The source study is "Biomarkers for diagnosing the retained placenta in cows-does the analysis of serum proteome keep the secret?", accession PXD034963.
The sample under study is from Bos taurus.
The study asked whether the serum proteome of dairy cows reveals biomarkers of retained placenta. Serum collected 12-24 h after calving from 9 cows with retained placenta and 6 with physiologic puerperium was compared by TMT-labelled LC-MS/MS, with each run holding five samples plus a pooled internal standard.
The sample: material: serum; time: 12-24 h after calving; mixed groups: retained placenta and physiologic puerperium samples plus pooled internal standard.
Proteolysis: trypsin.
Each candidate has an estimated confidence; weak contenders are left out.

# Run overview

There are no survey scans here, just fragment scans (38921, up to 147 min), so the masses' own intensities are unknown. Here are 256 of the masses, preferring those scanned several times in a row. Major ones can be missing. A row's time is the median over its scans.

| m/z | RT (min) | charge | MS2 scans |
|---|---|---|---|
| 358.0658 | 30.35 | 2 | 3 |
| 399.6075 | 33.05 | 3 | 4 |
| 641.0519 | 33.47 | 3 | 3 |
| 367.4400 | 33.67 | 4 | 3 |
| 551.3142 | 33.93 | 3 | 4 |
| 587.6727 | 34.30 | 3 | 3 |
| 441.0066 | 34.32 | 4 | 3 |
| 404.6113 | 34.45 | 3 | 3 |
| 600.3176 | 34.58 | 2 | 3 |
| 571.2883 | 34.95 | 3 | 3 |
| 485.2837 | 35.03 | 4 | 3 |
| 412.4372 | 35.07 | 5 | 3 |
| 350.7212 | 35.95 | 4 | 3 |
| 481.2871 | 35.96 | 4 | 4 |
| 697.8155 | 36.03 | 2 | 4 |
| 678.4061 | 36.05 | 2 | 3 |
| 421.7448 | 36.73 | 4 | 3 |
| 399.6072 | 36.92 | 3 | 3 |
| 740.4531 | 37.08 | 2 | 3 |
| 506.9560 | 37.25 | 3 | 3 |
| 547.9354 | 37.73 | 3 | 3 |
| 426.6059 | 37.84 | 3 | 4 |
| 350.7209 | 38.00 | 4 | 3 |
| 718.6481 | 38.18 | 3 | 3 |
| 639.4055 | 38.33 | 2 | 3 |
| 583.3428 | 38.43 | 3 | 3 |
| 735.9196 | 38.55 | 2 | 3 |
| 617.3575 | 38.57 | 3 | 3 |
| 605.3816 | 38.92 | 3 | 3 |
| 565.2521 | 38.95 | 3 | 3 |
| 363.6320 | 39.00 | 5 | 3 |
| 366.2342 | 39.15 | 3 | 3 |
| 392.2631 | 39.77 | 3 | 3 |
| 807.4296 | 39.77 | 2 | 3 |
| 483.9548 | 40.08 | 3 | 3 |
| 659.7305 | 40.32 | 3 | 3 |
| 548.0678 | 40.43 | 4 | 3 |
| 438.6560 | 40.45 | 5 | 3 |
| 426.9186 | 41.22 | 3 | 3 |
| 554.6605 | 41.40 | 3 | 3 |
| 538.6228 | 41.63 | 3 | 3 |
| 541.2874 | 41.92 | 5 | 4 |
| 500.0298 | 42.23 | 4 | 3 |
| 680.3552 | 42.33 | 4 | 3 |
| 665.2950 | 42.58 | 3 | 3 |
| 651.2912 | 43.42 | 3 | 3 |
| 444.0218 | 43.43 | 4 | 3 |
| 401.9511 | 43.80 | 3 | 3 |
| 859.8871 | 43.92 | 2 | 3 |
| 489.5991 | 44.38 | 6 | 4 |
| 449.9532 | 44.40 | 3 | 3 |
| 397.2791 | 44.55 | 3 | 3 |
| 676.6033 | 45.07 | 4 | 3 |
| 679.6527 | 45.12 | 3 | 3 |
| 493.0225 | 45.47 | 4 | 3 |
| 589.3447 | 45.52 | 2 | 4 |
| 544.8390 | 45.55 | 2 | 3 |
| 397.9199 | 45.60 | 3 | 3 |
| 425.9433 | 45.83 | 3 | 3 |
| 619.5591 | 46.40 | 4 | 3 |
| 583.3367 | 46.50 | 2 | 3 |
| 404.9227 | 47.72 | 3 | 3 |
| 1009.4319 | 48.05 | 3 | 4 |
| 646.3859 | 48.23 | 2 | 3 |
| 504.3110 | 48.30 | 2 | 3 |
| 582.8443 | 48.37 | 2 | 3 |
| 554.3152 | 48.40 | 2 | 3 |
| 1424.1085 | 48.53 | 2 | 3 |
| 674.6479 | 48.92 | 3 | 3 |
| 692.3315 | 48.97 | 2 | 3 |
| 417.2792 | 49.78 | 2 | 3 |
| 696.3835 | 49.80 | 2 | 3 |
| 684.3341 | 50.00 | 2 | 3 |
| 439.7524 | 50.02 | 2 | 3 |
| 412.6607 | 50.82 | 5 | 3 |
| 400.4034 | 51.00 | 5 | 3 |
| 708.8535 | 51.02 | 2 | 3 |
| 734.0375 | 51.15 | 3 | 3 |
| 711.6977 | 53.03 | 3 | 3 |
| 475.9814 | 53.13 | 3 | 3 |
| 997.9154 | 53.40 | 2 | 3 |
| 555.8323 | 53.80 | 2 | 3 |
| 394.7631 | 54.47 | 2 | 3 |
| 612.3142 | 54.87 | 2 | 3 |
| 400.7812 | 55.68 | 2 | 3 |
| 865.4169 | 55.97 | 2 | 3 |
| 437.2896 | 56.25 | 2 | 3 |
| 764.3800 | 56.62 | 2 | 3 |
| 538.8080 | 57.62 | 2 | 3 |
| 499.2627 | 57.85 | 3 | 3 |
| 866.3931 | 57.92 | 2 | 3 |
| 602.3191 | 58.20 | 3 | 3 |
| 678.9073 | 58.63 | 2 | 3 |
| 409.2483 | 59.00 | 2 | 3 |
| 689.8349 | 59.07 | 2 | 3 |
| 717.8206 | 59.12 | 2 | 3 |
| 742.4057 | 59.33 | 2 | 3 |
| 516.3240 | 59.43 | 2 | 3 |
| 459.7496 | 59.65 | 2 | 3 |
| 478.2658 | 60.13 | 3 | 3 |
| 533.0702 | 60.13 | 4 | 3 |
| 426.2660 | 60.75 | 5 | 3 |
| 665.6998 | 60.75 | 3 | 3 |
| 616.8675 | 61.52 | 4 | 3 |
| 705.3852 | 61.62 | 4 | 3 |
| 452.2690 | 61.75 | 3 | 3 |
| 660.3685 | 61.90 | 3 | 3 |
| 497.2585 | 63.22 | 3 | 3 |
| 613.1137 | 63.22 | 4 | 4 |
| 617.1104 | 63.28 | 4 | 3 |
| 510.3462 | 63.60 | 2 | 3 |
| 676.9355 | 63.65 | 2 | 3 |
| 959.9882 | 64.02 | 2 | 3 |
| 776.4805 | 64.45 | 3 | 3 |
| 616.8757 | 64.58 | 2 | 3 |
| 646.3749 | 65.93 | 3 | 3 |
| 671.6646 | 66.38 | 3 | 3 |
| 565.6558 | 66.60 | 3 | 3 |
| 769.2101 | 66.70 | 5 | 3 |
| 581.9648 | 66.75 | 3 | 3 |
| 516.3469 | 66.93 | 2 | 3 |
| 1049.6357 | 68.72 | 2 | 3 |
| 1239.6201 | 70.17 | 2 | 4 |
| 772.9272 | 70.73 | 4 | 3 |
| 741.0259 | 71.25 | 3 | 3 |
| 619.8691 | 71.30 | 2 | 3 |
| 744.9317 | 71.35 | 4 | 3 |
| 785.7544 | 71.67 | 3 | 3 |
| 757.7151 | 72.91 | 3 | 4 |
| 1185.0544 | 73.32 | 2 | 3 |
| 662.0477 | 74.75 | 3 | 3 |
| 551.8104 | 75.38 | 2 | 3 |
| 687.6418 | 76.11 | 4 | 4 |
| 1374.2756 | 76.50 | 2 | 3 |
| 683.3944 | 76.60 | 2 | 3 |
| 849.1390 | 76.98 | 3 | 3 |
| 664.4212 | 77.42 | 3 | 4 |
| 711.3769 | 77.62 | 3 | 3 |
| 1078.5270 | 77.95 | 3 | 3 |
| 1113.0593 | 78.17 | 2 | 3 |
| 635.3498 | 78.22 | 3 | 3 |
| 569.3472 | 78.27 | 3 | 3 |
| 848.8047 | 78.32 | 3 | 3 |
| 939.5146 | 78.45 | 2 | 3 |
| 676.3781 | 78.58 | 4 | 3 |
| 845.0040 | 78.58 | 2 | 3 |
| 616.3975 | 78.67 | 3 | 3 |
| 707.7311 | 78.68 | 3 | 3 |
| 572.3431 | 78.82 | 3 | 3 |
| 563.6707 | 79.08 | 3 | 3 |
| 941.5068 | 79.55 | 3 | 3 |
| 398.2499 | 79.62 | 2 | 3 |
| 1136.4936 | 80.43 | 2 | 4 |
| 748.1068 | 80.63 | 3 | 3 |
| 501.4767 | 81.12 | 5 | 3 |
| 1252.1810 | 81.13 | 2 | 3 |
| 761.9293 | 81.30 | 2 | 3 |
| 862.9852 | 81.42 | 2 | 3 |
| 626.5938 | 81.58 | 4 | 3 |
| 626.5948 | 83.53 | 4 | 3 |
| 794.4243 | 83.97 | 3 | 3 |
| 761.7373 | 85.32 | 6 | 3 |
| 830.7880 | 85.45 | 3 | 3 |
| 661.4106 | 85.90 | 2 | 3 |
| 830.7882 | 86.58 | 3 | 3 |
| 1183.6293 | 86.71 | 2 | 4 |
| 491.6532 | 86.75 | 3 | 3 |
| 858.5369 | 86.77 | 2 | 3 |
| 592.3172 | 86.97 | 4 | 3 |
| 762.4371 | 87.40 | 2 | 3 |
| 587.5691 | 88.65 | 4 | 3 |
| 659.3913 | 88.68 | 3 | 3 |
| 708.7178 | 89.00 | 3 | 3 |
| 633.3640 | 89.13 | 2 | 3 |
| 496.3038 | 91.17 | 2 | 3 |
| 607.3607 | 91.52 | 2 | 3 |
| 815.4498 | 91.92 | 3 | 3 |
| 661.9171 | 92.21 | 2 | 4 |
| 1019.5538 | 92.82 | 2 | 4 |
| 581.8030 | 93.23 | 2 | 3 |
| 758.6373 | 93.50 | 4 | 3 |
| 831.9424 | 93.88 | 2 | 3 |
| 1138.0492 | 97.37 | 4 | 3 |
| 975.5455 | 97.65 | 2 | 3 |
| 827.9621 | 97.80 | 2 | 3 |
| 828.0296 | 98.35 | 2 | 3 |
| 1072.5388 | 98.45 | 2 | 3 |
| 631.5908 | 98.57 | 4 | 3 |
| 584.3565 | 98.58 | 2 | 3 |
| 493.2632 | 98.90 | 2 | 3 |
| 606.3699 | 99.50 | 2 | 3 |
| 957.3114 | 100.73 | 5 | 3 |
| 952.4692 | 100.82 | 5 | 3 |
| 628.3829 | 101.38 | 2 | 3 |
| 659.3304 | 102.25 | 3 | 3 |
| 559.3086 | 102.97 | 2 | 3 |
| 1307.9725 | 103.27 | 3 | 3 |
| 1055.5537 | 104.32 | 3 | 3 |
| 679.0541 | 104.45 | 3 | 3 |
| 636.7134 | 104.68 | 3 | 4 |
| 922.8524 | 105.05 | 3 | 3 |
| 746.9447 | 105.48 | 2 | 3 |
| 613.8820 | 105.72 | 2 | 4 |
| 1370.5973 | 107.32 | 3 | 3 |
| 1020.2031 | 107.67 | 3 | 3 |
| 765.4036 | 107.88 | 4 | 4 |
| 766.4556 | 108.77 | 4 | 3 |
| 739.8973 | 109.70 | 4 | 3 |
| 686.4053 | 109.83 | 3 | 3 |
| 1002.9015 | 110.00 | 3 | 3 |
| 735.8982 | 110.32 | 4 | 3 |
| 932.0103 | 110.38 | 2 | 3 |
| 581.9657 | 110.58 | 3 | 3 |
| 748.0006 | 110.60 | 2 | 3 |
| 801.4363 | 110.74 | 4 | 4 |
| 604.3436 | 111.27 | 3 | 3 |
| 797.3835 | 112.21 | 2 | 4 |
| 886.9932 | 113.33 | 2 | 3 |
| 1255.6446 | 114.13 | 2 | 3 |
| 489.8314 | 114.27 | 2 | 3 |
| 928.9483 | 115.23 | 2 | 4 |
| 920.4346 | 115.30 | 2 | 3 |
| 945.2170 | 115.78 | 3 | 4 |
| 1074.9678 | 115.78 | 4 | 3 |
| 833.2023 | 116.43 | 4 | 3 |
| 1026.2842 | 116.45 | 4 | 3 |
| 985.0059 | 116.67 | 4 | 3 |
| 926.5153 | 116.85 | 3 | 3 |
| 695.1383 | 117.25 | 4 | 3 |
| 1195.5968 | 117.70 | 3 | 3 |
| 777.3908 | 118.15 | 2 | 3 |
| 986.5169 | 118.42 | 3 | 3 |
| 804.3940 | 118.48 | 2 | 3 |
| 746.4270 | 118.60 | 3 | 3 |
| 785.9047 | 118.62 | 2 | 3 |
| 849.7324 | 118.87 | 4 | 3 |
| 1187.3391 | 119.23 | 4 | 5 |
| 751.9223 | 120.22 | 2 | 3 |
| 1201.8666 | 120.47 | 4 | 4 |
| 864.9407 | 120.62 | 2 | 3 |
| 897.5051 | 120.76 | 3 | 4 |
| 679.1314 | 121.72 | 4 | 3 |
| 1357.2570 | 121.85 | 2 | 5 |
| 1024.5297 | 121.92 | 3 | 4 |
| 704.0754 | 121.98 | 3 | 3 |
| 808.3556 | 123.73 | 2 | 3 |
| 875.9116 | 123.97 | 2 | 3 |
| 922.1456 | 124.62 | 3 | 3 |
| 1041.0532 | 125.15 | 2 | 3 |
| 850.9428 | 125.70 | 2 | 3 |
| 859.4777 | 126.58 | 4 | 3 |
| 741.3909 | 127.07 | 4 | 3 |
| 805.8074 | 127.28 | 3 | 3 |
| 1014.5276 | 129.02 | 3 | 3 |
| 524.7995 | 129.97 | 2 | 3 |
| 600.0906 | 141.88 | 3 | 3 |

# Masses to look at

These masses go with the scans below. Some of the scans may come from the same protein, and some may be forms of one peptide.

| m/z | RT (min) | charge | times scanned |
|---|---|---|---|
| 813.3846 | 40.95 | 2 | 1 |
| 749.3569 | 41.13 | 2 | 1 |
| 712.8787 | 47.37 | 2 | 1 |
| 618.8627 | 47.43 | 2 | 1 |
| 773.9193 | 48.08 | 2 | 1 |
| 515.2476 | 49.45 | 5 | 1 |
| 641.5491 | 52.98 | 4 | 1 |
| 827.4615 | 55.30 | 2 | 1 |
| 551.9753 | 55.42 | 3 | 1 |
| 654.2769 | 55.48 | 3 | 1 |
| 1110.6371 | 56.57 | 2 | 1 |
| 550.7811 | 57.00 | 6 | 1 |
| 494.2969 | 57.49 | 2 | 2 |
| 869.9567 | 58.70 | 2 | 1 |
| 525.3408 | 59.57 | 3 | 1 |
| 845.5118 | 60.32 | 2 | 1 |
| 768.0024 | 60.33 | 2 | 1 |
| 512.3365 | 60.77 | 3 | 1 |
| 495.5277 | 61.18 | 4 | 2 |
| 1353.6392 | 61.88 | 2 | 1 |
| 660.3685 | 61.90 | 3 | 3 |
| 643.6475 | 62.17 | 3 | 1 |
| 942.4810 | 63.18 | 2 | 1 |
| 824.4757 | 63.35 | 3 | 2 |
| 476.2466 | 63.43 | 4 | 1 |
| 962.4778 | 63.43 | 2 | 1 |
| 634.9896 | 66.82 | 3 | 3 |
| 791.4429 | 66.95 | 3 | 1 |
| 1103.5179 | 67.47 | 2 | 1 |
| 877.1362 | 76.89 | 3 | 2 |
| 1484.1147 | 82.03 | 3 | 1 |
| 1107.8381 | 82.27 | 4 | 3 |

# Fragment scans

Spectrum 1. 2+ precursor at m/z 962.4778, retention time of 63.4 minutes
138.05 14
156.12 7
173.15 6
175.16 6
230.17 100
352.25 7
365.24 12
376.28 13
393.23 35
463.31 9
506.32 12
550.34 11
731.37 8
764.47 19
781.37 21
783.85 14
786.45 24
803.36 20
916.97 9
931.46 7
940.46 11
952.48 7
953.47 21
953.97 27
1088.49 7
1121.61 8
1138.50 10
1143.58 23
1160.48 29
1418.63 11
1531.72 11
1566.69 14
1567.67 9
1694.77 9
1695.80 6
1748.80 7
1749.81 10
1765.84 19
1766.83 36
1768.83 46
Fragment ions: y1+ at 376.28; y2+ at 463.31; y3+ at 550.34; y5+ at 764.47; y8+ at 1143.58; y10+ at 1418.63; y11+ at 1531.72; b1+ at 393.23; b2+ at 506.32; b4+ at 781.37; b7+ at 1160.48; a1+ at 365.24; precursor-H2O++ at 953.47; precursor-NH3++ at 953.97; tag ion at 230.17
Possible identities:
  (tmt)-YIC(cam)DNQDTISSK(tmt) plus a sodium ion in place of a proton (+21.982 Da), site not determined: 0.90

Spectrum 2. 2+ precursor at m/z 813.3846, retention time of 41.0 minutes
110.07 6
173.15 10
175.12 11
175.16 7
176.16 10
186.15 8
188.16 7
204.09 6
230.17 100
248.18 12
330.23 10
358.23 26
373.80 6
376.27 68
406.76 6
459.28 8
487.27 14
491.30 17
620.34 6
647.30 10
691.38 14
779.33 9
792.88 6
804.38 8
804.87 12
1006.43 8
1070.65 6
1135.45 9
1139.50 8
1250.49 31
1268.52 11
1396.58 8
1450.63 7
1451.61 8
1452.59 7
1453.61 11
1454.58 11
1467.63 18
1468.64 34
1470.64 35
Fragment ions: y1+ at 376.27; y2+ at 491.30; y3+ at 620.34; y4+ at 691.38; y7+ at 1139.50; y8+ at 1268.52; b1+ at 358.23; b2+ at 487.27; b3+ at 647.30; b6+ at 1006.43; b8+ at 1250.49; a1+ at 330.23; a2+ at 459.28; precursor-H2O++ at 804.38; precursor-NH3++ at 804.87; tag ion at 230.17
Possible identities:
  (tmt)-QEC(cam)C(cam)QAEDK(tmt): 0.99

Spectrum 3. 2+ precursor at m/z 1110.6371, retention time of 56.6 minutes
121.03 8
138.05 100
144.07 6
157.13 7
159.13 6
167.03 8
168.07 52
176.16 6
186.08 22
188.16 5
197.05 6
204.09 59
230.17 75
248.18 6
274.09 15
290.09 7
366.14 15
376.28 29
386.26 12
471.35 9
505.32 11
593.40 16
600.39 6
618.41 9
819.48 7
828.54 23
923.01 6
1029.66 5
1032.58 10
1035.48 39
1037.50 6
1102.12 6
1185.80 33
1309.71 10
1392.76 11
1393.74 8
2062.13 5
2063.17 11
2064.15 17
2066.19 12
Fragment ions: y1+ at 376.28; y2+ at 505.32; y3+ at 618.41; y5+ at 828.54; y6+ at 1185.80; y6++ at 593.40; b2+ at 471.35; b3+ at 600.39; b6+ at 1035.48; b11++ at 923.01; precursor-NH3++ at 1102.12; tag ion at 230.17
Possible identities:
  LK(tmt)EC(cam)C(cam)DK(tmt)PLLEK(tmt): 0.99

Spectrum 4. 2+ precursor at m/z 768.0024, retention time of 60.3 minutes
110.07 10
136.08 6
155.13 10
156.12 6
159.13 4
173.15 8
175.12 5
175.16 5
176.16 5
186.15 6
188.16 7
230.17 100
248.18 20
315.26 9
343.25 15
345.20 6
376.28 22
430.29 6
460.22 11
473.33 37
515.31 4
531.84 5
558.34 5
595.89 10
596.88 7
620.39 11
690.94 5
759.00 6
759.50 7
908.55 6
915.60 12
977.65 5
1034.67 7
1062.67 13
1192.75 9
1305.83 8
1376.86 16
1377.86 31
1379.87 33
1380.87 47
Fragment ions: y1+ at 376.28; y2+ at 473.33; y3+ at 620.39; y4+ at 977.65; y6+ at 1192.75; y6++ at 596.88; b1+ at 343.25; b2+ at 430.29; b3+ at 558.34; b4+ at 915.60; b5+ at 1062.67; b5++ at 531.84; a1+ at 315.26; a5+ at 1034.67; precursor-H2O++ at 759.00; tag ion at 230.17; precursor-H2O++ isotope at 759.50
Possible identities:
  (tmt)-LSQK(tmt)FPK(tmt): 0.99

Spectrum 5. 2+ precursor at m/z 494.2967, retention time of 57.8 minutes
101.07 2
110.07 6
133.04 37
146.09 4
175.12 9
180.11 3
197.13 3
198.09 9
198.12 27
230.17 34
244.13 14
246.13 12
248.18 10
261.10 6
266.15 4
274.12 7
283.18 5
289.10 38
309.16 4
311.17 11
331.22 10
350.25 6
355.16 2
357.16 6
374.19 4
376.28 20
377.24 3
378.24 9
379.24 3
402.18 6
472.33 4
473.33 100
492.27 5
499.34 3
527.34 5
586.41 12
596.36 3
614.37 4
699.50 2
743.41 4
Fragment ions: y1+ at 376.28; y2+ at 473.33; y3+ at 586.41; y4+ at 699.50; b3+ at 289.10; b4+ at 402.18; a2+ at 101.07; a3+ at 261.10; a4+ at 374.19; internal C(cam)L-CO at 246.13; internal C(cam)L at 274.12; imm C(cam) at 133.04; tag ion at 230.17
Possible identities:
  GAC(cam)LLPK(tmt): 0.90

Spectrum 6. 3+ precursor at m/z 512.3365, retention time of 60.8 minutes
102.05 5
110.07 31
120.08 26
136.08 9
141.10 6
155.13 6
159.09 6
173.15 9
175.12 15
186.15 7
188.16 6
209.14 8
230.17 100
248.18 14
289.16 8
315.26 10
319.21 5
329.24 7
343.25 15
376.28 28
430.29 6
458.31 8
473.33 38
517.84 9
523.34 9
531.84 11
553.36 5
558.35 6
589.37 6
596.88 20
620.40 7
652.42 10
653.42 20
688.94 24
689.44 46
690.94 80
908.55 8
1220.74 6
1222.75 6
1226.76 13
Same neutral mass as scan 4, at another charge and at about the same time. The peaks in common include that scan's b1+, b2+, b3+, b5++, y1+, y2+, y3+ and y6++.
Fragment ions: y1+ at 376.28; y2+ at 473.33; y3+ at 620.40; y5++ at 553.36; y6++ at 596.88; b1+ at 343.25; b2+ at 430.29; b3+ at 558.35; b4++ at 458.31; b5++ at 531.84; a1+ at 315.26; imm F at 120.08; tag ion at 230.17
Possible identities:
  (tmt)-LSQK(tmt)FPK(tmt): 0.99

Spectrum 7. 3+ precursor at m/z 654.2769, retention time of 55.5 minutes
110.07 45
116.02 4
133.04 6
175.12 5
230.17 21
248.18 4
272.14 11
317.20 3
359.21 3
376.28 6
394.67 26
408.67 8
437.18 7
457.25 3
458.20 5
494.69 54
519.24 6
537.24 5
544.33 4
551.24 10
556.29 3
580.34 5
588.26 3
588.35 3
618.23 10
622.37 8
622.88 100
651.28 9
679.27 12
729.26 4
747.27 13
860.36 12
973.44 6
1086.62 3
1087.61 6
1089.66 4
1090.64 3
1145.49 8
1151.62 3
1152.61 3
Fragment ions: y1+ at 175.12; y2+ at 272.14; y4+ at 458.20; y5+ at 618.23; y6+ at 747.27; y7+ at 860.36; y8+ at 973.44; y10+ at 1145.49; b1+ at 359.21; b2+ at 519.24; b3+ at 679.27; b4++ at 408.67; b5++ at 437.18; b6++ at 494.69; b7++ at 551.24; y6-H2O+ at 729.26; a3+ at 651.28; imm H at 110.07; imm C(cam) at 133.04; tag ion at 230.17
Possible identities:
  (tmt)-EC(cam)C(cam)HGDLLEC(cam)ADD(-h2o)R: 0.80
  (tmt)-EC(cam)C(cam)HGDLLEC(cam)AD(-h2o)DR: 0.10

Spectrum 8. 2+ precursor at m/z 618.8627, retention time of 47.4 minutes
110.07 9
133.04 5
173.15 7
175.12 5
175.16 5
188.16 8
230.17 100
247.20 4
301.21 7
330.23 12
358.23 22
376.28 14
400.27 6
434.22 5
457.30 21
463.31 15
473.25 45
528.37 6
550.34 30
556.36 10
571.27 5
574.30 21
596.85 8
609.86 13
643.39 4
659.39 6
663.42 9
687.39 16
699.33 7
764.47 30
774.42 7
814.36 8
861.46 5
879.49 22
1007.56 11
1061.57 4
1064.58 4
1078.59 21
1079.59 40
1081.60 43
Relative to scan 1, the neutral mass is about 687.23 Da lighter. Recurring here: that scan's y1+, y2+, y3+ and y5+. Shifted by that mass: scan 1's b7+ to 473.25 (b2+ here).
Fragment ions: y1+ at 376.28; y2+ at 463.31; y3+ at 550.34; y4+ at 663.42; y5+ at 764.47; y6+ at 879.49; b1+ at 358.23; b2+ at 473.25; b3+ at 574.30; b4+ at 687.39; b5+ at 774.42; a1+ at 330.23; a4+ at 659.39; precursor-H2O++ at 609.86; tag ion at 230.17
Possible identities:
  (tmt)-QDTISSK(tmt): 0.99

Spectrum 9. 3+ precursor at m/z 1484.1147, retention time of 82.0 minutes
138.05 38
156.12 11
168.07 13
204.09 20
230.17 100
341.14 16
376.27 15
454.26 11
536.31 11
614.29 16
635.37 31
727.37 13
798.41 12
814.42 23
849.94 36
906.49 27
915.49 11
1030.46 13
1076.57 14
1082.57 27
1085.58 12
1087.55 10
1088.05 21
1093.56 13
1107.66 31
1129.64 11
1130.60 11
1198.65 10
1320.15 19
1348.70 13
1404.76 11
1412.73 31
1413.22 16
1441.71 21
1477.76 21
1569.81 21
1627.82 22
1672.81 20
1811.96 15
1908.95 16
Fragment ions: y1+ at 376.27; y2+ at 536.31; y3+ at 635.37; y5+ at 1107.66; y9+ at 1569.81; y15++ at 1093.56; y19++ at 1320.15; b2+ at 454.26; b3+ at 614.29; b4+ at 727.37; b5+ at 798.41; b10+ at 1627.82; b10++ at 814.42; b11++ at 849.94; b12+ at 1811.96; b12++ at 906.49; b15++ at 1076.57; y8-H2O+ at 1404.76; internal PEN at 341.14; tag ion at 230.17
Possible identities:
  (tmt)-SHC(cam)IAEVEK(tmt)DAIPENLPPLTADFAEDK(tmt)DVC(cam)K(tmt) plus a sodium ion in place of a proton (+21.982 Da), site not determined: 0.40

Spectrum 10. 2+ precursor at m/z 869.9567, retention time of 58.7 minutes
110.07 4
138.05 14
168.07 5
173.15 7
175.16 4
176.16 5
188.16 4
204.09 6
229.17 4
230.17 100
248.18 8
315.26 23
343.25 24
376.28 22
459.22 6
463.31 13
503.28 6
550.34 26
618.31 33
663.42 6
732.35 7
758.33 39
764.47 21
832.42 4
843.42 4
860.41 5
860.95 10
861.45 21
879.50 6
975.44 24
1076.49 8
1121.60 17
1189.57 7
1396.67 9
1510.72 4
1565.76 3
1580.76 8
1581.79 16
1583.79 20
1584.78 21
Against scan 8, the neutral mass is about 502.19 Da heavier. Shared peaks include that scan's y1+, y2+, y3+, y4+, y5+ and y6+. Shifted by that mass: scan 8's b1+ to 860.41 (b5+ here), b2+ to 975.44 (b6+ here), b3+ to 1076.49 (b7+ here), b4+ to 1189.57 (b8+ here).
Fragment ions: y1+ at 376.28; y2+ at 463.31; y3+ at 550.34; y4+ at 663.42; y5+ at 764.47; y6+ at 879.50; y8+ at 1121.60; y10+ at 1396.67; b1+ at 343.25; b2+ at 503.28; b3+ at 618.31; b4+ at 732.35; b5+ at 860.41; b6+ at 975.44; b7+ at 1076.49; b8+ at 1189.57; a1+ at 315.26; a5+ at 832.42; precursor-H2O++ at 860.95; precursor-NH3++ at 861.45; tag ion at 230.17
Possible identities:
  (tmt)-IC(cam)DNQDTISSK(tmt): 0.99

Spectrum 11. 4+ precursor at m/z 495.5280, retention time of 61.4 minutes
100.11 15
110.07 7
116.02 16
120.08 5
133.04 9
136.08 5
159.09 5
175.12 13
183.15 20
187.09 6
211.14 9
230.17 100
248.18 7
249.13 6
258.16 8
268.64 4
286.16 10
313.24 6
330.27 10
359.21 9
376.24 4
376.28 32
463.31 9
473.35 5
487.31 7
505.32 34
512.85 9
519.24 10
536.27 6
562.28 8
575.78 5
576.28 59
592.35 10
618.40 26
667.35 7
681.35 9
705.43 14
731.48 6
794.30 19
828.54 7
Against scan 3, this peptide measures about 241.18 Da lighter. Recurring here: scan 3's y1+, y2+, y3+ and y5+. Moved by the same mass: scan 3's b3+ to 359.21 (b1+ here), b6+ to 794.30 (b4+ here).
Fragment ions: y1+ at 376.28; y2+ at 505.32; y3+ at 618.40; y4+ at 731.48; y5+ at 828.54; b1+ at 359.21; b2+ at 519.24; b4+ at 794.30; b5++ at 576.28; b7++ at 681.35; y2-H2O+ at 487.31; imm C(cam) at 133.04; tag ion at 230.17
Possible identities:
  (tmt)-EC(cam)C(cam)DK(tmt)PLLEK(tmt): 0.99

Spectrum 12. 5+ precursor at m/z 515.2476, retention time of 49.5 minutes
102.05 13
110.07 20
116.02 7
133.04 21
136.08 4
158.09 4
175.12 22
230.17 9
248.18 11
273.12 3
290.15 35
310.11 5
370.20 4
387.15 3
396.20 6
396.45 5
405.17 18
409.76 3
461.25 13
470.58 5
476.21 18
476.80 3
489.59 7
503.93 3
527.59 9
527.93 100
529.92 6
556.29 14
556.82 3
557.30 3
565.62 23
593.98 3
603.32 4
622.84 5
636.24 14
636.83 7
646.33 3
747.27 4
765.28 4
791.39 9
Fragment ions: y1+ at 175.12; y2+ at 290.15; y3+ at 405.17; y4+ at 476.21; y5+ at 636.24; y6+ at 765.28; b4++ at 476.80; b5++ at 556.82; b6++ at 636.83; b7+++ at 470.58; b8+++ at 489.59; b9++ at 791.39; b9+++ at 527.93; b10+++ at 565.62; b11+++ at 603.32; b12+++ at 646.33; y1-NH3+ at 158.09; y2-NH3+ at 273.12; y6-H2O+ at 747.27; internal HGD at 310.11; imm E at 102.05; imm H at 110.07; imm C(cam) at 133.04; tag ion at 230.17
Possible identities:
  (tmt)-VHK(tmt)EC(cam)C(cam)HGDLLEC(cam)ADDR: 0.99

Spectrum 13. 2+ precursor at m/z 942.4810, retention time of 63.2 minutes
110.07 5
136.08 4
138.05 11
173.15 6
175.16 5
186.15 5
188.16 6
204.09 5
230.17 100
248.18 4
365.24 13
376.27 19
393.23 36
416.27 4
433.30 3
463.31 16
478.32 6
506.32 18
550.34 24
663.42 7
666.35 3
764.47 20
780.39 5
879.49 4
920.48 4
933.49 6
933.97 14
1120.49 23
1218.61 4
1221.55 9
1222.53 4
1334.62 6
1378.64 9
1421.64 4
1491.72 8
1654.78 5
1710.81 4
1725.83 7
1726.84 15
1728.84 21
Compared with scan 1, the neutral mass is about 39.99 Da lighter. Shared peaks include that scan's b1+, b2+, y1+, y2+, y3+ and y5+. Shifted by that mass: scan 1's b7+ to 1120.49, y10+ to 1378.64, y11+ to 1491.72.
Fragment ions: y1+ at 376.27; y2+ at 463.31; y3+ at 550.34; y4+ at 663.42; y5+ at 764.47; y6+ at 879.49; y9+ at 1218.61; y10+ at 1378.64; y11+ at 1491.72; b1+ at 393.23; b2+ at 506.32; b3+ at 666.35; b7+ at 1120.49; b8+ at 1221.55; b9+ at 1334.62; a1+ at 365.24; a2+ at 478.32; precursor-NH3++ at 933.97; imm Y at 136.08; tag ion at 230.17
Possible identities:
  (tmt)-YIC(cam)D(-h2o)NQDTISSK(tmt): 0.80
  (tmt)-YIC(cam)DNQD(-h2o)TISSK(tmt): 0.05

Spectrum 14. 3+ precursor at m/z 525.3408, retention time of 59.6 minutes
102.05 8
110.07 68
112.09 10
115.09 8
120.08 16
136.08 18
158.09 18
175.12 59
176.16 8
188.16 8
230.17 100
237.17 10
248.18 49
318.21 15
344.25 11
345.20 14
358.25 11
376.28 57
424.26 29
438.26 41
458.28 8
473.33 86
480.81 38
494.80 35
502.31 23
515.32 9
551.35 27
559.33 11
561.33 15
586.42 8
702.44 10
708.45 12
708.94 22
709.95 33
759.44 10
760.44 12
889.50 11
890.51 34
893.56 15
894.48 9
Compared with scan 5, the neutral mass is about 586.42 Da heavier. Shared peaks include scan 5's y1+, y2+ and y3+.
Fragment ions: y1+ at 376.28; y2+ at 473.33; y2++ at 237.17; y3+ at 586.42; b3++ at 358.25; b4++ at 438.26; b5++ at 494.80; b6++ at 551.35; tag ion at 230.17
Possible identities:
  (tmt)-K(tmt)GAC(cam)LLPK(tmt): 0.98

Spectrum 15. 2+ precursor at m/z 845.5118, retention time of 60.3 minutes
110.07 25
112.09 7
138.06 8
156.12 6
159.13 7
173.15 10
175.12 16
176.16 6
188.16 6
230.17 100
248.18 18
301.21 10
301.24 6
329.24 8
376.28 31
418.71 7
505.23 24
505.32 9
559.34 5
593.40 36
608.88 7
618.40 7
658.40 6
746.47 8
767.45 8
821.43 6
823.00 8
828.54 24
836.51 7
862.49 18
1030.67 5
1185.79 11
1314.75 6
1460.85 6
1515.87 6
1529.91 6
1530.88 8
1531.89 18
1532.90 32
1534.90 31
Relative to scan 11, the neutral mass is about 289.07 Da lighter. Shared peaks include scan 11's y1+, y2+, y3+ and y5+. Moved by the same mass: that scan's b4+ to 505.23 (b2+ here).
Fragment ions: y1+ at 376.28; y2+ at 505.32; y3+ at 618.40; y5+ at 828.54; y6+ at 1185.79; y6++ at 593.40; b2+ at 505.23; b3+ at 862.49; b7+ at 1314.75; precursor-H2O++ at 836.51; tag ion at 230.17
Possible identities:
  (tmt)-C(cam)DK(tmt)PLLEK(tmt): 0.98

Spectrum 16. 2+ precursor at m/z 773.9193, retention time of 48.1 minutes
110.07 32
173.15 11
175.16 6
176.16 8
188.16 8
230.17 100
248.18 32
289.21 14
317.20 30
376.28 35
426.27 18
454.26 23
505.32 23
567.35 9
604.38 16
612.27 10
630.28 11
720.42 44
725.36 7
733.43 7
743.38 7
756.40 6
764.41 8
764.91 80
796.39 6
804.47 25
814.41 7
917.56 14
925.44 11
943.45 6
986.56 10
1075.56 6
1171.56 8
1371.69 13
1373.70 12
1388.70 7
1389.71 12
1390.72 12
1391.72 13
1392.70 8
Fragment ions: y1+ at 376.28; y2+ at 505.32; y3+ at 604.38; y4+ at 733.43; y5+ at 804.47; y6+ at 917.56; b1+ at 317.20; b3+ at 630.28; b4+ at 743.38; b5+ at 814.41; b6+ at 943.45; b8+ at 1171.56; b3-H2O+ at 612.27; b4-H2O+ at 725.36; b5-H2O+ at 796.39; b6-H2O+ at 925.44; a1+ at 289.21; precursor-H2O++ at 764.91; imm H at 110.07; tag ion at 230.17
Possible identities:
  (tmt)-SH(ox)C(cam)IAEVEK(tmt): 0.90

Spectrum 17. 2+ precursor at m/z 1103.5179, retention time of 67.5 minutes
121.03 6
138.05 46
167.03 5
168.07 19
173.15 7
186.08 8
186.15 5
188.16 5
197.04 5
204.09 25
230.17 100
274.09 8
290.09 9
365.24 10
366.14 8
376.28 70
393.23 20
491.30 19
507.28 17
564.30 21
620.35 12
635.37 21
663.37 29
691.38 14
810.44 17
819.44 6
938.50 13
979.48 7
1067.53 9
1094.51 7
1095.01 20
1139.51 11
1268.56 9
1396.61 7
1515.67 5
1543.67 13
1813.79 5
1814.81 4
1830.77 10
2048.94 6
Against scan 2, this peptide measures about 580.27 Da heavier. Shared peaks include that scan's y1+, y2+, y3+, y4+ and y7+. Shifted by that mass: scan 2's b1+ to 938.50 (b6+ here), b2+ to 1067.53 (b7+ here), b8+ to 1830.77 (b13+ here).
Fragment ions: y1+ at 376.28; y2+ at 491.30; y3+ at 620.35; y4+ at 691.38; y5+ at 819.44; y6+ at 979.48; y7+ at 1139.51; y8+ at 1268.56; y9+ at 1396.61; y10+ at 1543.67; y13+ at 1813.79; b1+ at 393.23; b2+ at 507.28; b3+ at 564.30; b4+ at 663.37; b5+ at 810.44; b6+ at 938.50; b7+ at 1067.53; b10+ at 1515.67; b13+ at 1830.77; a1+ at 365.24; a4+ at 635.37; precursor-H2O++ at 1094.51; precursor-NH3++ at 1095.01; tag ion at 230.17
Possible identities:
  (tmt)-YNGVFQEC(cam)C(cam)QAEDK(tmt): 0.99

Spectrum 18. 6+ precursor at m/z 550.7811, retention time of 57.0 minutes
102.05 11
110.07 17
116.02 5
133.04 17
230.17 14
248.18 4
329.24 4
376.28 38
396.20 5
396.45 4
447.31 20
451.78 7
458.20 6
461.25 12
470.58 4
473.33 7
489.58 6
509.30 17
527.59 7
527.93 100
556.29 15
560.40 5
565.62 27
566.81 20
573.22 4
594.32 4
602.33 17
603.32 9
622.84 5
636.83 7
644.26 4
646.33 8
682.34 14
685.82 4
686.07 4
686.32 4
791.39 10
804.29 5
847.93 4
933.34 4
Compared with scan 12, the neutral mass is about 727.44 Da heavier. Recurring here: scan 12's b6++, b7+++, b8+++, b9++, b9+++, b10+++, b11+++ and b12+++.
Fragment ions: y1+ at 376.28; y2+ at 447.31; y3+ at 560.40; y6++ at 451.78; y7++ at 509.30; y8++ at 566.81; y9++ at 602.33; y10++ at 682.34; b1+ at 329.24; b6++ at 636.83; b7+++ at 470.58; b8+++ at 489.58; b9++ at 791.39; b9+++ at 527.93; b10++ at 847.93; b10+++ at 565.62; b11+++ at 603.32; b12+++ at 646.33; internal ADDR at 458.20; imm E at 102.05; imm H at 110.07; imm C(cam) at 133.04; tag ion at 230.17
Possible identities:
  (tmt)-VHK(tmt)EC(cam)C(cam)HGDLLEC(cam)ADDRADLAK(tmt): 0.99

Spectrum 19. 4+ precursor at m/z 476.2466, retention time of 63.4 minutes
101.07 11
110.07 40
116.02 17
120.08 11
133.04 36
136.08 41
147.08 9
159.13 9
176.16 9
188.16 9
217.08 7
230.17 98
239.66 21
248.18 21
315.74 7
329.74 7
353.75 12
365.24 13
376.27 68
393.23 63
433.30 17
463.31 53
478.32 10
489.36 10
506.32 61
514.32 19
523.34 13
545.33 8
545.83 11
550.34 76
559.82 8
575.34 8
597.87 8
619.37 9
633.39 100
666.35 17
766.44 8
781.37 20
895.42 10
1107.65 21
Relative to scan 1, this peptide measures about 21.98 Da lighter. Shared peaks include that scan's b1+, b2+, b4+, y1+, y2+ and y3+.
Fragment ions: y1+ at 376.27; y2+ at 463.31; y3+ at 550.34; b1+ at 393.23; b2+ at 506.32; b3+ at 666.35; b4+ at 781.37; b5+ at 895.42; a1+ at 365.24; a2+ at 478.32; internal DT at 217.08; imm Q at 101.07; imm C(cam) at 133.04; imm Y at 136.08; tag ion at 230.17
Possible identities:
  (tmt)-YIC(cam)DNQDTISSK(tmt): 0.99

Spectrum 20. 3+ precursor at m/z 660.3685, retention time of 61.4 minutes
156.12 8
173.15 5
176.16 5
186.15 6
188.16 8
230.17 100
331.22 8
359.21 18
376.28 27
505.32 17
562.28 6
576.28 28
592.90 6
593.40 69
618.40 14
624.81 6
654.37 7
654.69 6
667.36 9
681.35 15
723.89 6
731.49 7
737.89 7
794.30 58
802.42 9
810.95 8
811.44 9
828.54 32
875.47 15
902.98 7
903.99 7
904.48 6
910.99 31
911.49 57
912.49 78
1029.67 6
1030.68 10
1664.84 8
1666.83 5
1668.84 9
Same neutral mass as scan 11, in a different charge state and at about the same time. The peaks in common include that scan's b4+, b5++, b7++, y1+, y2+, y3+, y4+ and y5+.
Fragment ions: y1+ at 376.28; y2+ at 505.32; y3+ at 618.40; y4+ at 731.49; y5+ at 828.54; y6++ at 593.40; y9++ at 810.95; b1+ at 359.21; b4+ at 794.30; b5++ at 576.28; b6++ at 624.81; b7++ at 681.35; b8++ at 737.89; b9++ at 802.42; a1+ at 331.22; precursor-H2O+++ at 654.37; precursor-NH3+++ at 654.69; tag ion at 230.17; y9++ isotope at 811.44
Possible identities:
  (tmt)-EC(cam)C(cam)DK(tmt)PLLEK(tmt): 0.99

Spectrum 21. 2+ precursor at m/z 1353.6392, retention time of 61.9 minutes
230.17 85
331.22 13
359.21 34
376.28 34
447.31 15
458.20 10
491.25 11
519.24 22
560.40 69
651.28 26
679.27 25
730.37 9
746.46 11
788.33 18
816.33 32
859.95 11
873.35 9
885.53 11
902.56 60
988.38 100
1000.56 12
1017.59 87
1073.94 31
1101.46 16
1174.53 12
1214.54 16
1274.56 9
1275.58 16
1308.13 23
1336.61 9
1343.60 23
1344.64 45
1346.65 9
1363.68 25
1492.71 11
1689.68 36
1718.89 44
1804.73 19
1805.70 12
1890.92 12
Compared with scan 18, this peptide measures about 593.38 Da lighter. Shared peaks include scan 18's y1+, y2+ and y3+.
Fragment ions: y1+ at 376.28; y2+ at 447.31; y3+ at 560.40; y5+ at 746.46; y6+ at 902.56; y7+ at 1017.59; y10+ at 1363.68; y11+ at 1492.71; y13+ at 1718.89; y13++ at 859.95; y15+ at 1890.92; y18++ at 1174.53; b1+ at 359.21; b2+ at 519.24; b3+ at 679.27; b4+ at 816.33; b5+ at 873.35; b6+ at 988.38; b7+ at 1101.46; b8+ at 1214.54; b9+ at 1343.60; b12+ at 1689.68; b13+ at 1804.73; b16++ at 1073.94; y6-NH3+ at 885.53; y7-NH3+ at 1000.56; y10-NH3+ at 1346.65; a1+ at 331.22; a2+ at 491.25; a3+ at 651.28; a4+ at 788.33; precursor-H2O++ at 1344.64; internal ADDR at 458.20; tag ion at 230.17
Possible identities:
  (tmt)-EC(cam)C(cam)HGDLLEC(cam)ADDRADLAK(tmt): 0.99

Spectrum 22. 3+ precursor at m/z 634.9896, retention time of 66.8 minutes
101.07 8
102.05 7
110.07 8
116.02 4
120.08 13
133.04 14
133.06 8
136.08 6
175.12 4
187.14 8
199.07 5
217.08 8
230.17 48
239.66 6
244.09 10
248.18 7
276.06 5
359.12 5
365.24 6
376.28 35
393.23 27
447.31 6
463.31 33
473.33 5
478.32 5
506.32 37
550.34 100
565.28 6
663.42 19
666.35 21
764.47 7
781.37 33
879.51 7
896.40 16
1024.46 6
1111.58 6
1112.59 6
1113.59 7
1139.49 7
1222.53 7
Against scan 19, the neutral mass is about 0.99 Da heavier. The peaks in common include scan 19's b1+, b2+, b3+, b4+, y1+, y2+ and y3+. Shifted by that mass: that scan's b5+ to 896.40.
Fragment ions: y1+ at 376.28; y2+ at 463.31; y3+ at 550.34; y4+ at 663.42; y5+ at 764.47; b1+ at 393.23; b2+ at 506.32; b3+ at 666.35; b4+ at 781.37; b5+ at 896.40; b6+ at 1024.46; b7+ at 1139.49; b8-H2O+ at 1222.53; a1+ at 365.24; a2+ at 478.32; internal DT-H2O at 199.07; internal DT at 217.08; internal N(deam)Q at 244.09; internal C(cam)D at 276.06; internal DN(deam)Q at 359.12; imm Q at 101.07; imm C(cam) at 133.04; imm Y at 136.08; tag ion at 230.17
Possible identities:
  (tmt)-YIC(cam)DN(deam)QDTISSK(tmt): 0.99

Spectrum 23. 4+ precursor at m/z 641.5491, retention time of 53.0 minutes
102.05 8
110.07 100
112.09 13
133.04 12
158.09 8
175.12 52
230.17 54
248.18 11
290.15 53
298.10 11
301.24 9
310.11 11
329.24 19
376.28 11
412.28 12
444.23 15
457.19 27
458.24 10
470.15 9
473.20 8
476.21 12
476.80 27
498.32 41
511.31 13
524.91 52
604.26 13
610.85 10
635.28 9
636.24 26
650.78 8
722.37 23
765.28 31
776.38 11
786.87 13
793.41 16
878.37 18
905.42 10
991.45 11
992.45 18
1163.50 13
Compared with scan 12, this peptide measures about 9.03 Da lighter. Shared peaks include scan 12's b4++, y1+, y2+, y4+, y5+ and y6+. Shifted by that mass, divided by the ion's charge: that scan's b9++ to 786.87, b9+++ to 524.91.
Fragment ions: y1+ at 175.12; y2+ at 290.15; y4+ at 476.21; y5+ at 636.24; y6+ at 765.28; y7+ at 878.37; y8+ at 991.45; y10+ at 1163.50; y11++ at 650.78; b1+ at 329.24; b3++ at 412.28; b4++ at 476.80; b9++ at 786.87; b9+++ at 524.91; y1-NH3+ at 158.09; a1+ at 301.24; internal C(cam)H at 298.10; internal HGD at 310.11; internal C(cam)HGD at 470.15; imm E at 102.05; imm H at 110.07; imm R-NH3 at 112.09; imm C(cam) at 133.04; tag ion at 230.17
Possible identities:
  (tmt)-VHK(tmt)EC(triox)C(cam)HGDLLEC(cam)ADDR: 0.90

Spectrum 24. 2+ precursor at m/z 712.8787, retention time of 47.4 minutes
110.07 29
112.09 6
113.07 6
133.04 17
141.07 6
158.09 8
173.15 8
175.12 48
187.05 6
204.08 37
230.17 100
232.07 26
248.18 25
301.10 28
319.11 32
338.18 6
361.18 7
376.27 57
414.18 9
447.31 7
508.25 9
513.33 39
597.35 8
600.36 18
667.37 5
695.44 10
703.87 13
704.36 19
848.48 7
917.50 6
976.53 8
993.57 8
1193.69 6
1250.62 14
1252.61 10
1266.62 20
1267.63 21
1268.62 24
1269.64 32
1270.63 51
Fragment ions: y1+ at 175.12; y3+ at 361.18; y4+ at 508.25; y6+ at 993.57; y8+ at 1193.69; y8++ at 597.35; b2+ at 232.07; b3+ at 319.11; b6+ at 917.50; y1-NH3+ at 158.09; y5-NH3+ at 848.48; y6-NH3+ at 976.53; b3-H2O+ at 301.10; b4-H2O+ at 414.18; a1+ at 133.04; a2+ at 204.08; precursor-H2O++ at 703.87; precursor-NH3++ at 704.36; imm R-NH3 at 112.09; tag ion at 230.17
Possible identities:
  C(cam)ASIQK(tmt)FGER: 0.50
  C(cam)ASLQK(tmt)FGER: 0.50

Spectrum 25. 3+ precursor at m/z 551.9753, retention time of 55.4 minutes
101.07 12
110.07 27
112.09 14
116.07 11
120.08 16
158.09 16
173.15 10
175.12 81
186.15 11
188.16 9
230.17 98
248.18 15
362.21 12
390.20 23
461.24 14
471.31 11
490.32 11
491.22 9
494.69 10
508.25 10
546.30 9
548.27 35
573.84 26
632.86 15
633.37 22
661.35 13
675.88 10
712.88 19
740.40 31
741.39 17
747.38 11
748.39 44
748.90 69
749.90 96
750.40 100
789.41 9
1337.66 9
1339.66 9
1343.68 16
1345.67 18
Fragment ions: y1+ at 175.12; y4+ at 508.25; y9++ at 632.86; b1+ at 390.20; b2+ at 461.24; b3+ at 548.27; b4+ at 661.35; b5+ at 789.41; b6++ at 573.84; b8++ at 675.88; b9++ at 740.40; y1-NH3+ at 158.09; y4-NH3+ at 491.22; a1+ at 362.21; precursor-NH3+++ at 546.30; imm Q at 101.07; imm R-NH3 at 112.09; imm F at 120.08; tag ion at 230.17; y9++ isotope at 633.37
Possible identities:
  (tmt)-C(cam)ASIQK(tmt)FGER: 0.50
  (tmt)-C(cam)ASLQK(tmt)FGER: 0.50

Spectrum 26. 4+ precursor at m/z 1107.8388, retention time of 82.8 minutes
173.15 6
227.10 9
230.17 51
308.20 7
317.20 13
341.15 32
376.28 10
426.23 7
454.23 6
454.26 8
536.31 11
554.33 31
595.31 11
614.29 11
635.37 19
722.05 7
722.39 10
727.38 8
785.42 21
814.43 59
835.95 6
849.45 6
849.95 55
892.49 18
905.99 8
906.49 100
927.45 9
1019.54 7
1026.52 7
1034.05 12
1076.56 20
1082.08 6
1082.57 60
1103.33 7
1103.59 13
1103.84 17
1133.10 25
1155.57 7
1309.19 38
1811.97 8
Fragment ions: y1+ at 376.28; y2+ at 536.31; y3+ at 635.37; y5++ at 554.33; y9++ at 785.42; y14++ at 1034.05; y15++ at 1082.57; y15+++ at 722.05; y19++ at 1309.19; b1+ at 317.20; b2+ at 454.26; b3+ at 614.29; b4+ at 727.38; b6+ at 927.45; b7+ at 1026.52; b8+ at 1155.57; b10++ at 814.43; b11++ at 849.95; b12+ at 1811.97; b12++ at 906.49; b14++ at 1019.54; b15++ at 1076.56; b16++ at 1133.10; precursor-H2O++++ at 1103.33; precursor-NH3++++ at 1103.59; internal PE at 227.10; internal LPP at 308.20; internal PEN at 341.15; internal IPEN at 454.23; internal PPLTAD at 595.31; tag ion at 230.17; y15+++ isotope at 722.39; precursor-NH3++++ isotope at 1103.84
Possible identities:
  (tmt)-SHC(cam)IAEVEK(tmt)DAIPENLPPLTADFAEDK(tmt)DVC(cam)K(tmt): 0.99

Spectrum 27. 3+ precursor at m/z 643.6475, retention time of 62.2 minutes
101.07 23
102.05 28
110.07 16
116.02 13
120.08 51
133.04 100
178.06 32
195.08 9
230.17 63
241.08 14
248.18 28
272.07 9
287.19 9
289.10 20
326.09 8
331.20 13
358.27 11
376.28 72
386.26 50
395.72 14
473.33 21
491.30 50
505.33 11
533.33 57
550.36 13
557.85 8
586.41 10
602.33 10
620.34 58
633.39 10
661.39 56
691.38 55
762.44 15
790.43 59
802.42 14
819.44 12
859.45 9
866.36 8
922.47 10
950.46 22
Compared with scan 17, this peptide measures about 277.10 Da lighter. The peaks in common include that scan's y1+, y2+, y3+, y4+ and y5+. Moved by the same mass: that scan's b3+ to 287.19 (b1+ here), b4+ to 386.26 (b2+ here), b5+ to 533.33 (b3+ here), b6+ to 661.39 (b4+ here), b7+ to 790.43 (b5+ here).
Fragment ions: y1+ at 376.28; y2+ at 491.30; y3+ at 620.34; y4+ at 691.38; y5+ at 819.44; b1+ at 287.19; b2+ at 386.26; b3+ at 533.33; b4+ at 661.39; b5+ at 790.43; b6+ at 950.46; y3-H2O+ at 602.33; y5-NH3+ at 802.42; a2+ at 358.27; a3+ at 505.33; a4+ at 633.39; a5+ at 762.44; a6+ at 922.47; internal C(cam)Q at 289.10; imm Q at 101.07; imm E at 102.05; imm F at 120.08; imm C(cam) at 133.04; tag ion at 230.17
Possible identities:
  (tmt)-GVFQEC(cam)C(cam)QAEDK(tmt): 0.99

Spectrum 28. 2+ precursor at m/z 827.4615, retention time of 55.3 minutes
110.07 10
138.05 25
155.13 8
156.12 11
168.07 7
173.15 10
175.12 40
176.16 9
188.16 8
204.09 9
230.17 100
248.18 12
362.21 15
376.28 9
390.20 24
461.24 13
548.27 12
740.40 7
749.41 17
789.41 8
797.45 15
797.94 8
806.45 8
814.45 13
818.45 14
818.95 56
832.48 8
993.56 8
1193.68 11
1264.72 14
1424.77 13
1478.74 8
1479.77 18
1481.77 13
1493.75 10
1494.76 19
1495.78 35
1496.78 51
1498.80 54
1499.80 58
Fragment ions: y1+ at 175.12; y6+ at 993.56; y8+ at 1193.68; y9+ at 1264.72; b1+ at 390.20; b2+ at 461.24; b3+ at 548.27; b5+ at 789.41; a1+ at 362.21; precursor-H2O++ at 818.45; precursor-NH3++ at 818.95; tag ion at 230.17
Possible identities:
  (tmt)-C(cam)ASIQK(tmt)FGER: 0.50
  (tmt)-C(cam)ASLQK(tmt)FGER: 0.50

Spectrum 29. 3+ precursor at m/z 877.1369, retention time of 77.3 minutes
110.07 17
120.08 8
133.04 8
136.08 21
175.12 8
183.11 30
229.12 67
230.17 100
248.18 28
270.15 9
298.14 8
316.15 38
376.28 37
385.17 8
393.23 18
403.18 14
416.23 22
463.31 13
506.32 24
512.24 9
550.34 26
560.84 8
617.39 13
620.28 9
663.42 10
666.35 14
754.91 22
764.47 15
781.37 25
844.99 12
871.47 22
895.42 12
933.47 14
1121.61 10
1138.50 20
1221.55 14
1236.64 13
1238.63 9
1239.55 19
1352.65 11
Compared with scan 19, this peptide measures about 727.43 Da heavier. Recurring here: scan 19's y1+, y2+ and y3+.
Fragment ions: y1+ at 376.28; y2+ at 463.31; y3+ at 550.34; y4+ at 663.42; y5+ at 764.47; y8+ at 1121.61; y9+ at 1236.64; b2+ at 416.23; b6++ at 560.84; b7++ at 617.39; b9++ at 754.91; b12++ at 933.47; precursor-NH3+++ at 871.47; imm C(cam) at 133.04; imm Y at 136.08; tag ion at 230.17
Possible identities:
  (tmt)-ADLAK(tmt)YIC(cam)DNQDTISSK(tmt): 0.90

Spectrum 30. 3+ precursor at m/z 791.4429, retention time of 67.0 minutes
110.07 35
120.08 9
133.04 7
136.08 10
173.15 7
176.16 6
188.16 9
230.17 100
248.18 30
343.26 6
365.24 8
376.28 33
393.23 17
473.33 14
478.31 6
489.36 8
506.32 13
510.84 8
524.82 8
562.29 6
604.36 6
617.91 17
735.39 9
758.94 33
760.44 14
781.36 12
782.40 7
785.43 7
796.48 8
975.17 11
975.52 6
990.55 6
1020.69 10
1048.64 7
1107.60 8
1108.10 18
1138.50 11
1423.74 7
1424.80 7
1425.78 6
Relative to scan 19, the neutral mass is about 470.35 Da heavier. Shared peaks include that scan's b1+, b2+, b4+ and y1+. Shifted by that mass: scan 19's y3+ to 1020.69 (y5+ here).
Fragment ions: y1+ at 376.28; y2+ at 489.36; y5+ at 1020.69; y5++ at 510.84; y7++ at 617.91; y10++ at 796.48; y13++ at 990.55; b1+ at 393.23; b2+ at 506.32; b4+ at 781.36; b7+ at 1138.50; a1+ at 365.24; a2+ at 478.31; precursor-H2O+++ at 785.43; imm C(cam) at 133.04; imm Y at 136.08; tag ion at 230.17
Possible identities:
  (tmt)-YIC(cam)DNQDTISSK(tmt)LK(tmt): 0.99

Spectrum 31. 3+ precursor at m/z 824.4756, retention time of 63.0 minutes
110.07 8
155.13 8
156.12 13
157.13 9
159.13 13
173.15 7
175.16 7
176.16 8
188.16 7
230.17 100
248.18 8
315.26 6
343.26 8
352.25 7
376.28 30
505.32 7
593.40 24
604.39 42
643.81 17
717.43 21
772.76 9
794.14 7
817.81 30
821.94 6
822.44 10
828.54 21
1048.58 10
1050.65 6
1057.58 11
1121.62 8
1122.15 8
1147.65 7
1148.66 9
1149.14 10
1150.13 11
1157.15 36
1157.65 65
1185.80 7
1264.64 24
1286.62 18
Compared with scan 3, the neutral mass is about 251.15 Da heavier. Shared peaks include that scan's y1+, y2+, y5+, y6+ and y6++. Moved by the same mass, divided by the ion's charge: scan 3's b6+ to 1286.62, b11++ to 1048.58.
Fragment ions: y1+ at 376.28; y2+ at 505.32; y5+ at 828.54; y6+ at 1185.80; y6++ at 593.40; y9++ at 821.94; b1+ at 343.26; b6+ at 1286.62; b6++ at 643.81; b7++ at 822.44; b11++ at 1048.58; a1+ at 315.26; tag ion at 230.17
Possible identities:
  (tmt)-LK(tmt)EC(cam)C(cam)DK(tmt)PLLEK(tmt) with a sodium ion in place of a proton (+21.982 Da); the site is not settled: 0.90

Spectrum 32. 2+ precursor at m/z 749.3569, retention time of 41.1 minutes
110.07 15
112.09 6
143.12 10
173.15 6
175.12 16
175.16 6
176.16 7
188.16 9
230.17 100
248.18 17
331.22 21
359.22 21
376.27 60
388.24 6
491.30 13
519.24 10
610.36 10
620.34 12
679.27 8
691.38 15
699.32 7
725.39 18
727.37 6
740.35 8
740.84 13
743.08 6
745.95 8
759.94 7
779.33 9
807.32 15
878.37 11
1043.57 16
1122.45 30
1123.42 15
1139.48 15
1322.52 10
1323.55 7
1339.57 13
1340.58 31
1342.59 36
Against scan 2, this peptide measures about 128.06 Da lighter. Recurring here: scan 2's y1+, y2+, y3+, y4+ and y7+. Shifted by that mass: that scan's b2+ to 359.22 (b1+ here), b3+ to 519.24 (b2+ here), b6+ to 878.37 (b5+ here), b8+ to 1122.45 (b7+ here).
Fragment ions: y1+ at 376.27; y2+ at 491.30; y3+ at 620.34; y4+ at 691.38; y7+ at 1139.48; b1+ at 359.22; b2+ at 519.24; b3+ at 679.27; b4+ at 807.32; b5+ at 878.37; b7+ at 1122.45; a1+ at 331.22; a4+ at 779.33; precursor-H2O++ at 740.35; precursor-NH3++ at 740.84; tag ion at 230.17
Possible identities:
  (tmt)-EC(cam)C(cam)QAEDK(tmt): 0.99

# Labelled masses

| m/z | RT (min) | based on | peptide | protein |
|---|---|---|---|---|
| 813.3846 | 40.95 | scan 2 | (tmt)-QEC(cam)C(cam)QAEDK(tmt) | ALB |
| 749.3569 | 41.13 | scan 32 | (tmt)-EC(cam)C(cam)QAEDK(tmt) | ALB |
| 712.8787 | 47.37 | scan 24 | C(cam)ASIQK(tmt)FGER (I or L uncertain) | ALB |
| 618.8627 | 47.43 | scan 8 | (tmt)-QDTISSK(tmt) | ALB |
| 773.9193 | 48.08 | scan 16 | (tmt)-SH(ox)C(cam)IAEVEK(tmt) | ALB |
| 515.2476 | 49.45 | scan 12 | (tmt)-VHK(tmt)EC(cam)C(cam)HGDLLEC(cam)ADDR | ALB |
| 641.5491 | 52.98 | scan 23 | (tmt)-VHK(tmt)EC(triox)C(cam)HGDLLEC(cam)ADDR | ALB |
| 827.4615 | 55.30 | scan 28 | (tmt)-C(cam)ASIQK(tmt)FGER (I or L uncertain) | ALB |
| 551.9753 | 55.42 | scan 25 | (tmt)-C(cam)ASIQK(tmt)FGER (I or L uncertain) | ALB |
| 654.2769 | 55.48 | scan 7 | (tmt)-EC(cam)C(cam)HGDLLEC(cam)ADD(-h2o)R (site uncertain) | ALB |
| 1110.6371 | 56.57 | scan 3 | LK(tmt)EC(cam)C(cam)DK(tmt)PLLEK(tmt) | ALB |
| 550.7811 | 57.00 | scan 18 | (tmt)-VHK(tmt)EC(cam)C(cam)HGDLLEC(cam)ADDRADLAK(tmt) | ALB |
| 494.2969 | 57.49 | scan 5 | GAC(cam)LLPK(tmt) | ALB |
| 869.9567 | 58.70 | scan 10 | (tmt)-IC(cam)DNQDTISSK(tmt) | ALB |
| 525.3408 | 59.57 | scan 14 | (tmt)-K(tmt)GAC(cam)LLPK(tmt) | ALB |
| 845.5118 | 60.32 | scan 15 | (tmt)-C(cam)DK(tmt)PLLEK(tmt) | ALB |
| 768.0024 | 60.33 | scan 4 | (tmt)-LSQK(tmt)FPK(tmt) | ALB (or a close relative) |
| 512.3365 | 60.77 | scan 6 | (tmt)-LSQK(tmt)FPK(tmt) | ALB (or a close relative) |
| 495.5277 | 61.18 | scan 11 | (tmt)-EC(cam)C(cam)DK(tmt)PLLEK(tmt) | ALB |
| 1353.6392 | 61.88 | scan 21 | (tmt)-EC(cam)C(cam)HGDLLEC(cam)ADDRADLAK(tmt) | ALB |
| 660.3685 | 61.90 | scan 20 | (tmt)-EC(cam)C(cam)DK(tmt)PLLEK(tmt) | ALB |
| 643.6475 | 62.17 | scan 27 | (tmt)-GVFQEC(cam)C(cam)QAEDK(tmt) | ALB |
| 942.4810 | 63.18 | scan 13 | (tmt)-YIC(cam)D(-h2o)NQDTISSK(tmt) (site uncertain) | ALB |
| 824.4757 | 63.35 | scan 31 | (tmt)-LK(tmt)EC(cam)C(cam)DK(tmt)PLLEK(tmt) plus a sodium ion in place of a proton (+21.982 Da), site not determined | ALB |
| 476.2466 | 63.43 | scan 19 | (tmt)-YIC(cam)DNQDTISSK(tmt) | ALB |
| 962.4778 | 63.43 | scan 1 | (tmt)-YIC(cam)DNQDTISSK(tmt) and a sodium ion in place of a proton (+21.982 Da), position not fixed by the fragments | ALB |
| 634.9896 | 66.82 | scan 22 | (tmt)-YIC(cam)DN(deam)QDTISSK(tmt) | ALB |
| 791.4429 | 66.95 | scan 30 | (tmt)-YIC(cam)DNQDTISSK(tmt)LK(tmt) | ALB |
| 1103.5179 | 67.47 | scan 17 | (tmt)-YNGVFQEC(cam)C(cam)QAEDK(tmt) | ALB |
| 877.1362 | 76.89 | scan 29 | (tmt)-ADLAK(tmt)YIC(cam)DNQDTISSK(tmt) | ALB |
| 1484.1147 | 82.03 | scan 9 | (tmt)-SHC(cam)IAEVEK(tmt)DAIPENLPPLTADFAEDK(tmt)DVC(cam)K(tmt) with a sodium ion in place of a proton (+21.982 Da) (unlocalised) (only a guess) | ALB, if the peptide is right |
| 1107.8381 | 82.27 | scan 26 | (tmt)-SHC(cam)IAEVEK(tmt)DAIPENLPPLTADFAEDK(tmt)DVC(cam)K(tmt) | ALB |

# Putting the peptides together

- Scans 1, 2, 3, 4, 5, 6, 7, 8, 10, 11, 12, 13, 14, 15, 16, 17, 18, 19, 20, 21, 22, 23, 24, 25, 26, 27, 28, 29, 30, 31 and 32: 22 peptides of Albumin (ALB, P02769). These scans cover residues 184-204, 223-232, 242-248 and 264-340 of its 607 residues. 1 of the peptides could also come from a close relative. Scan 9 may belong here too.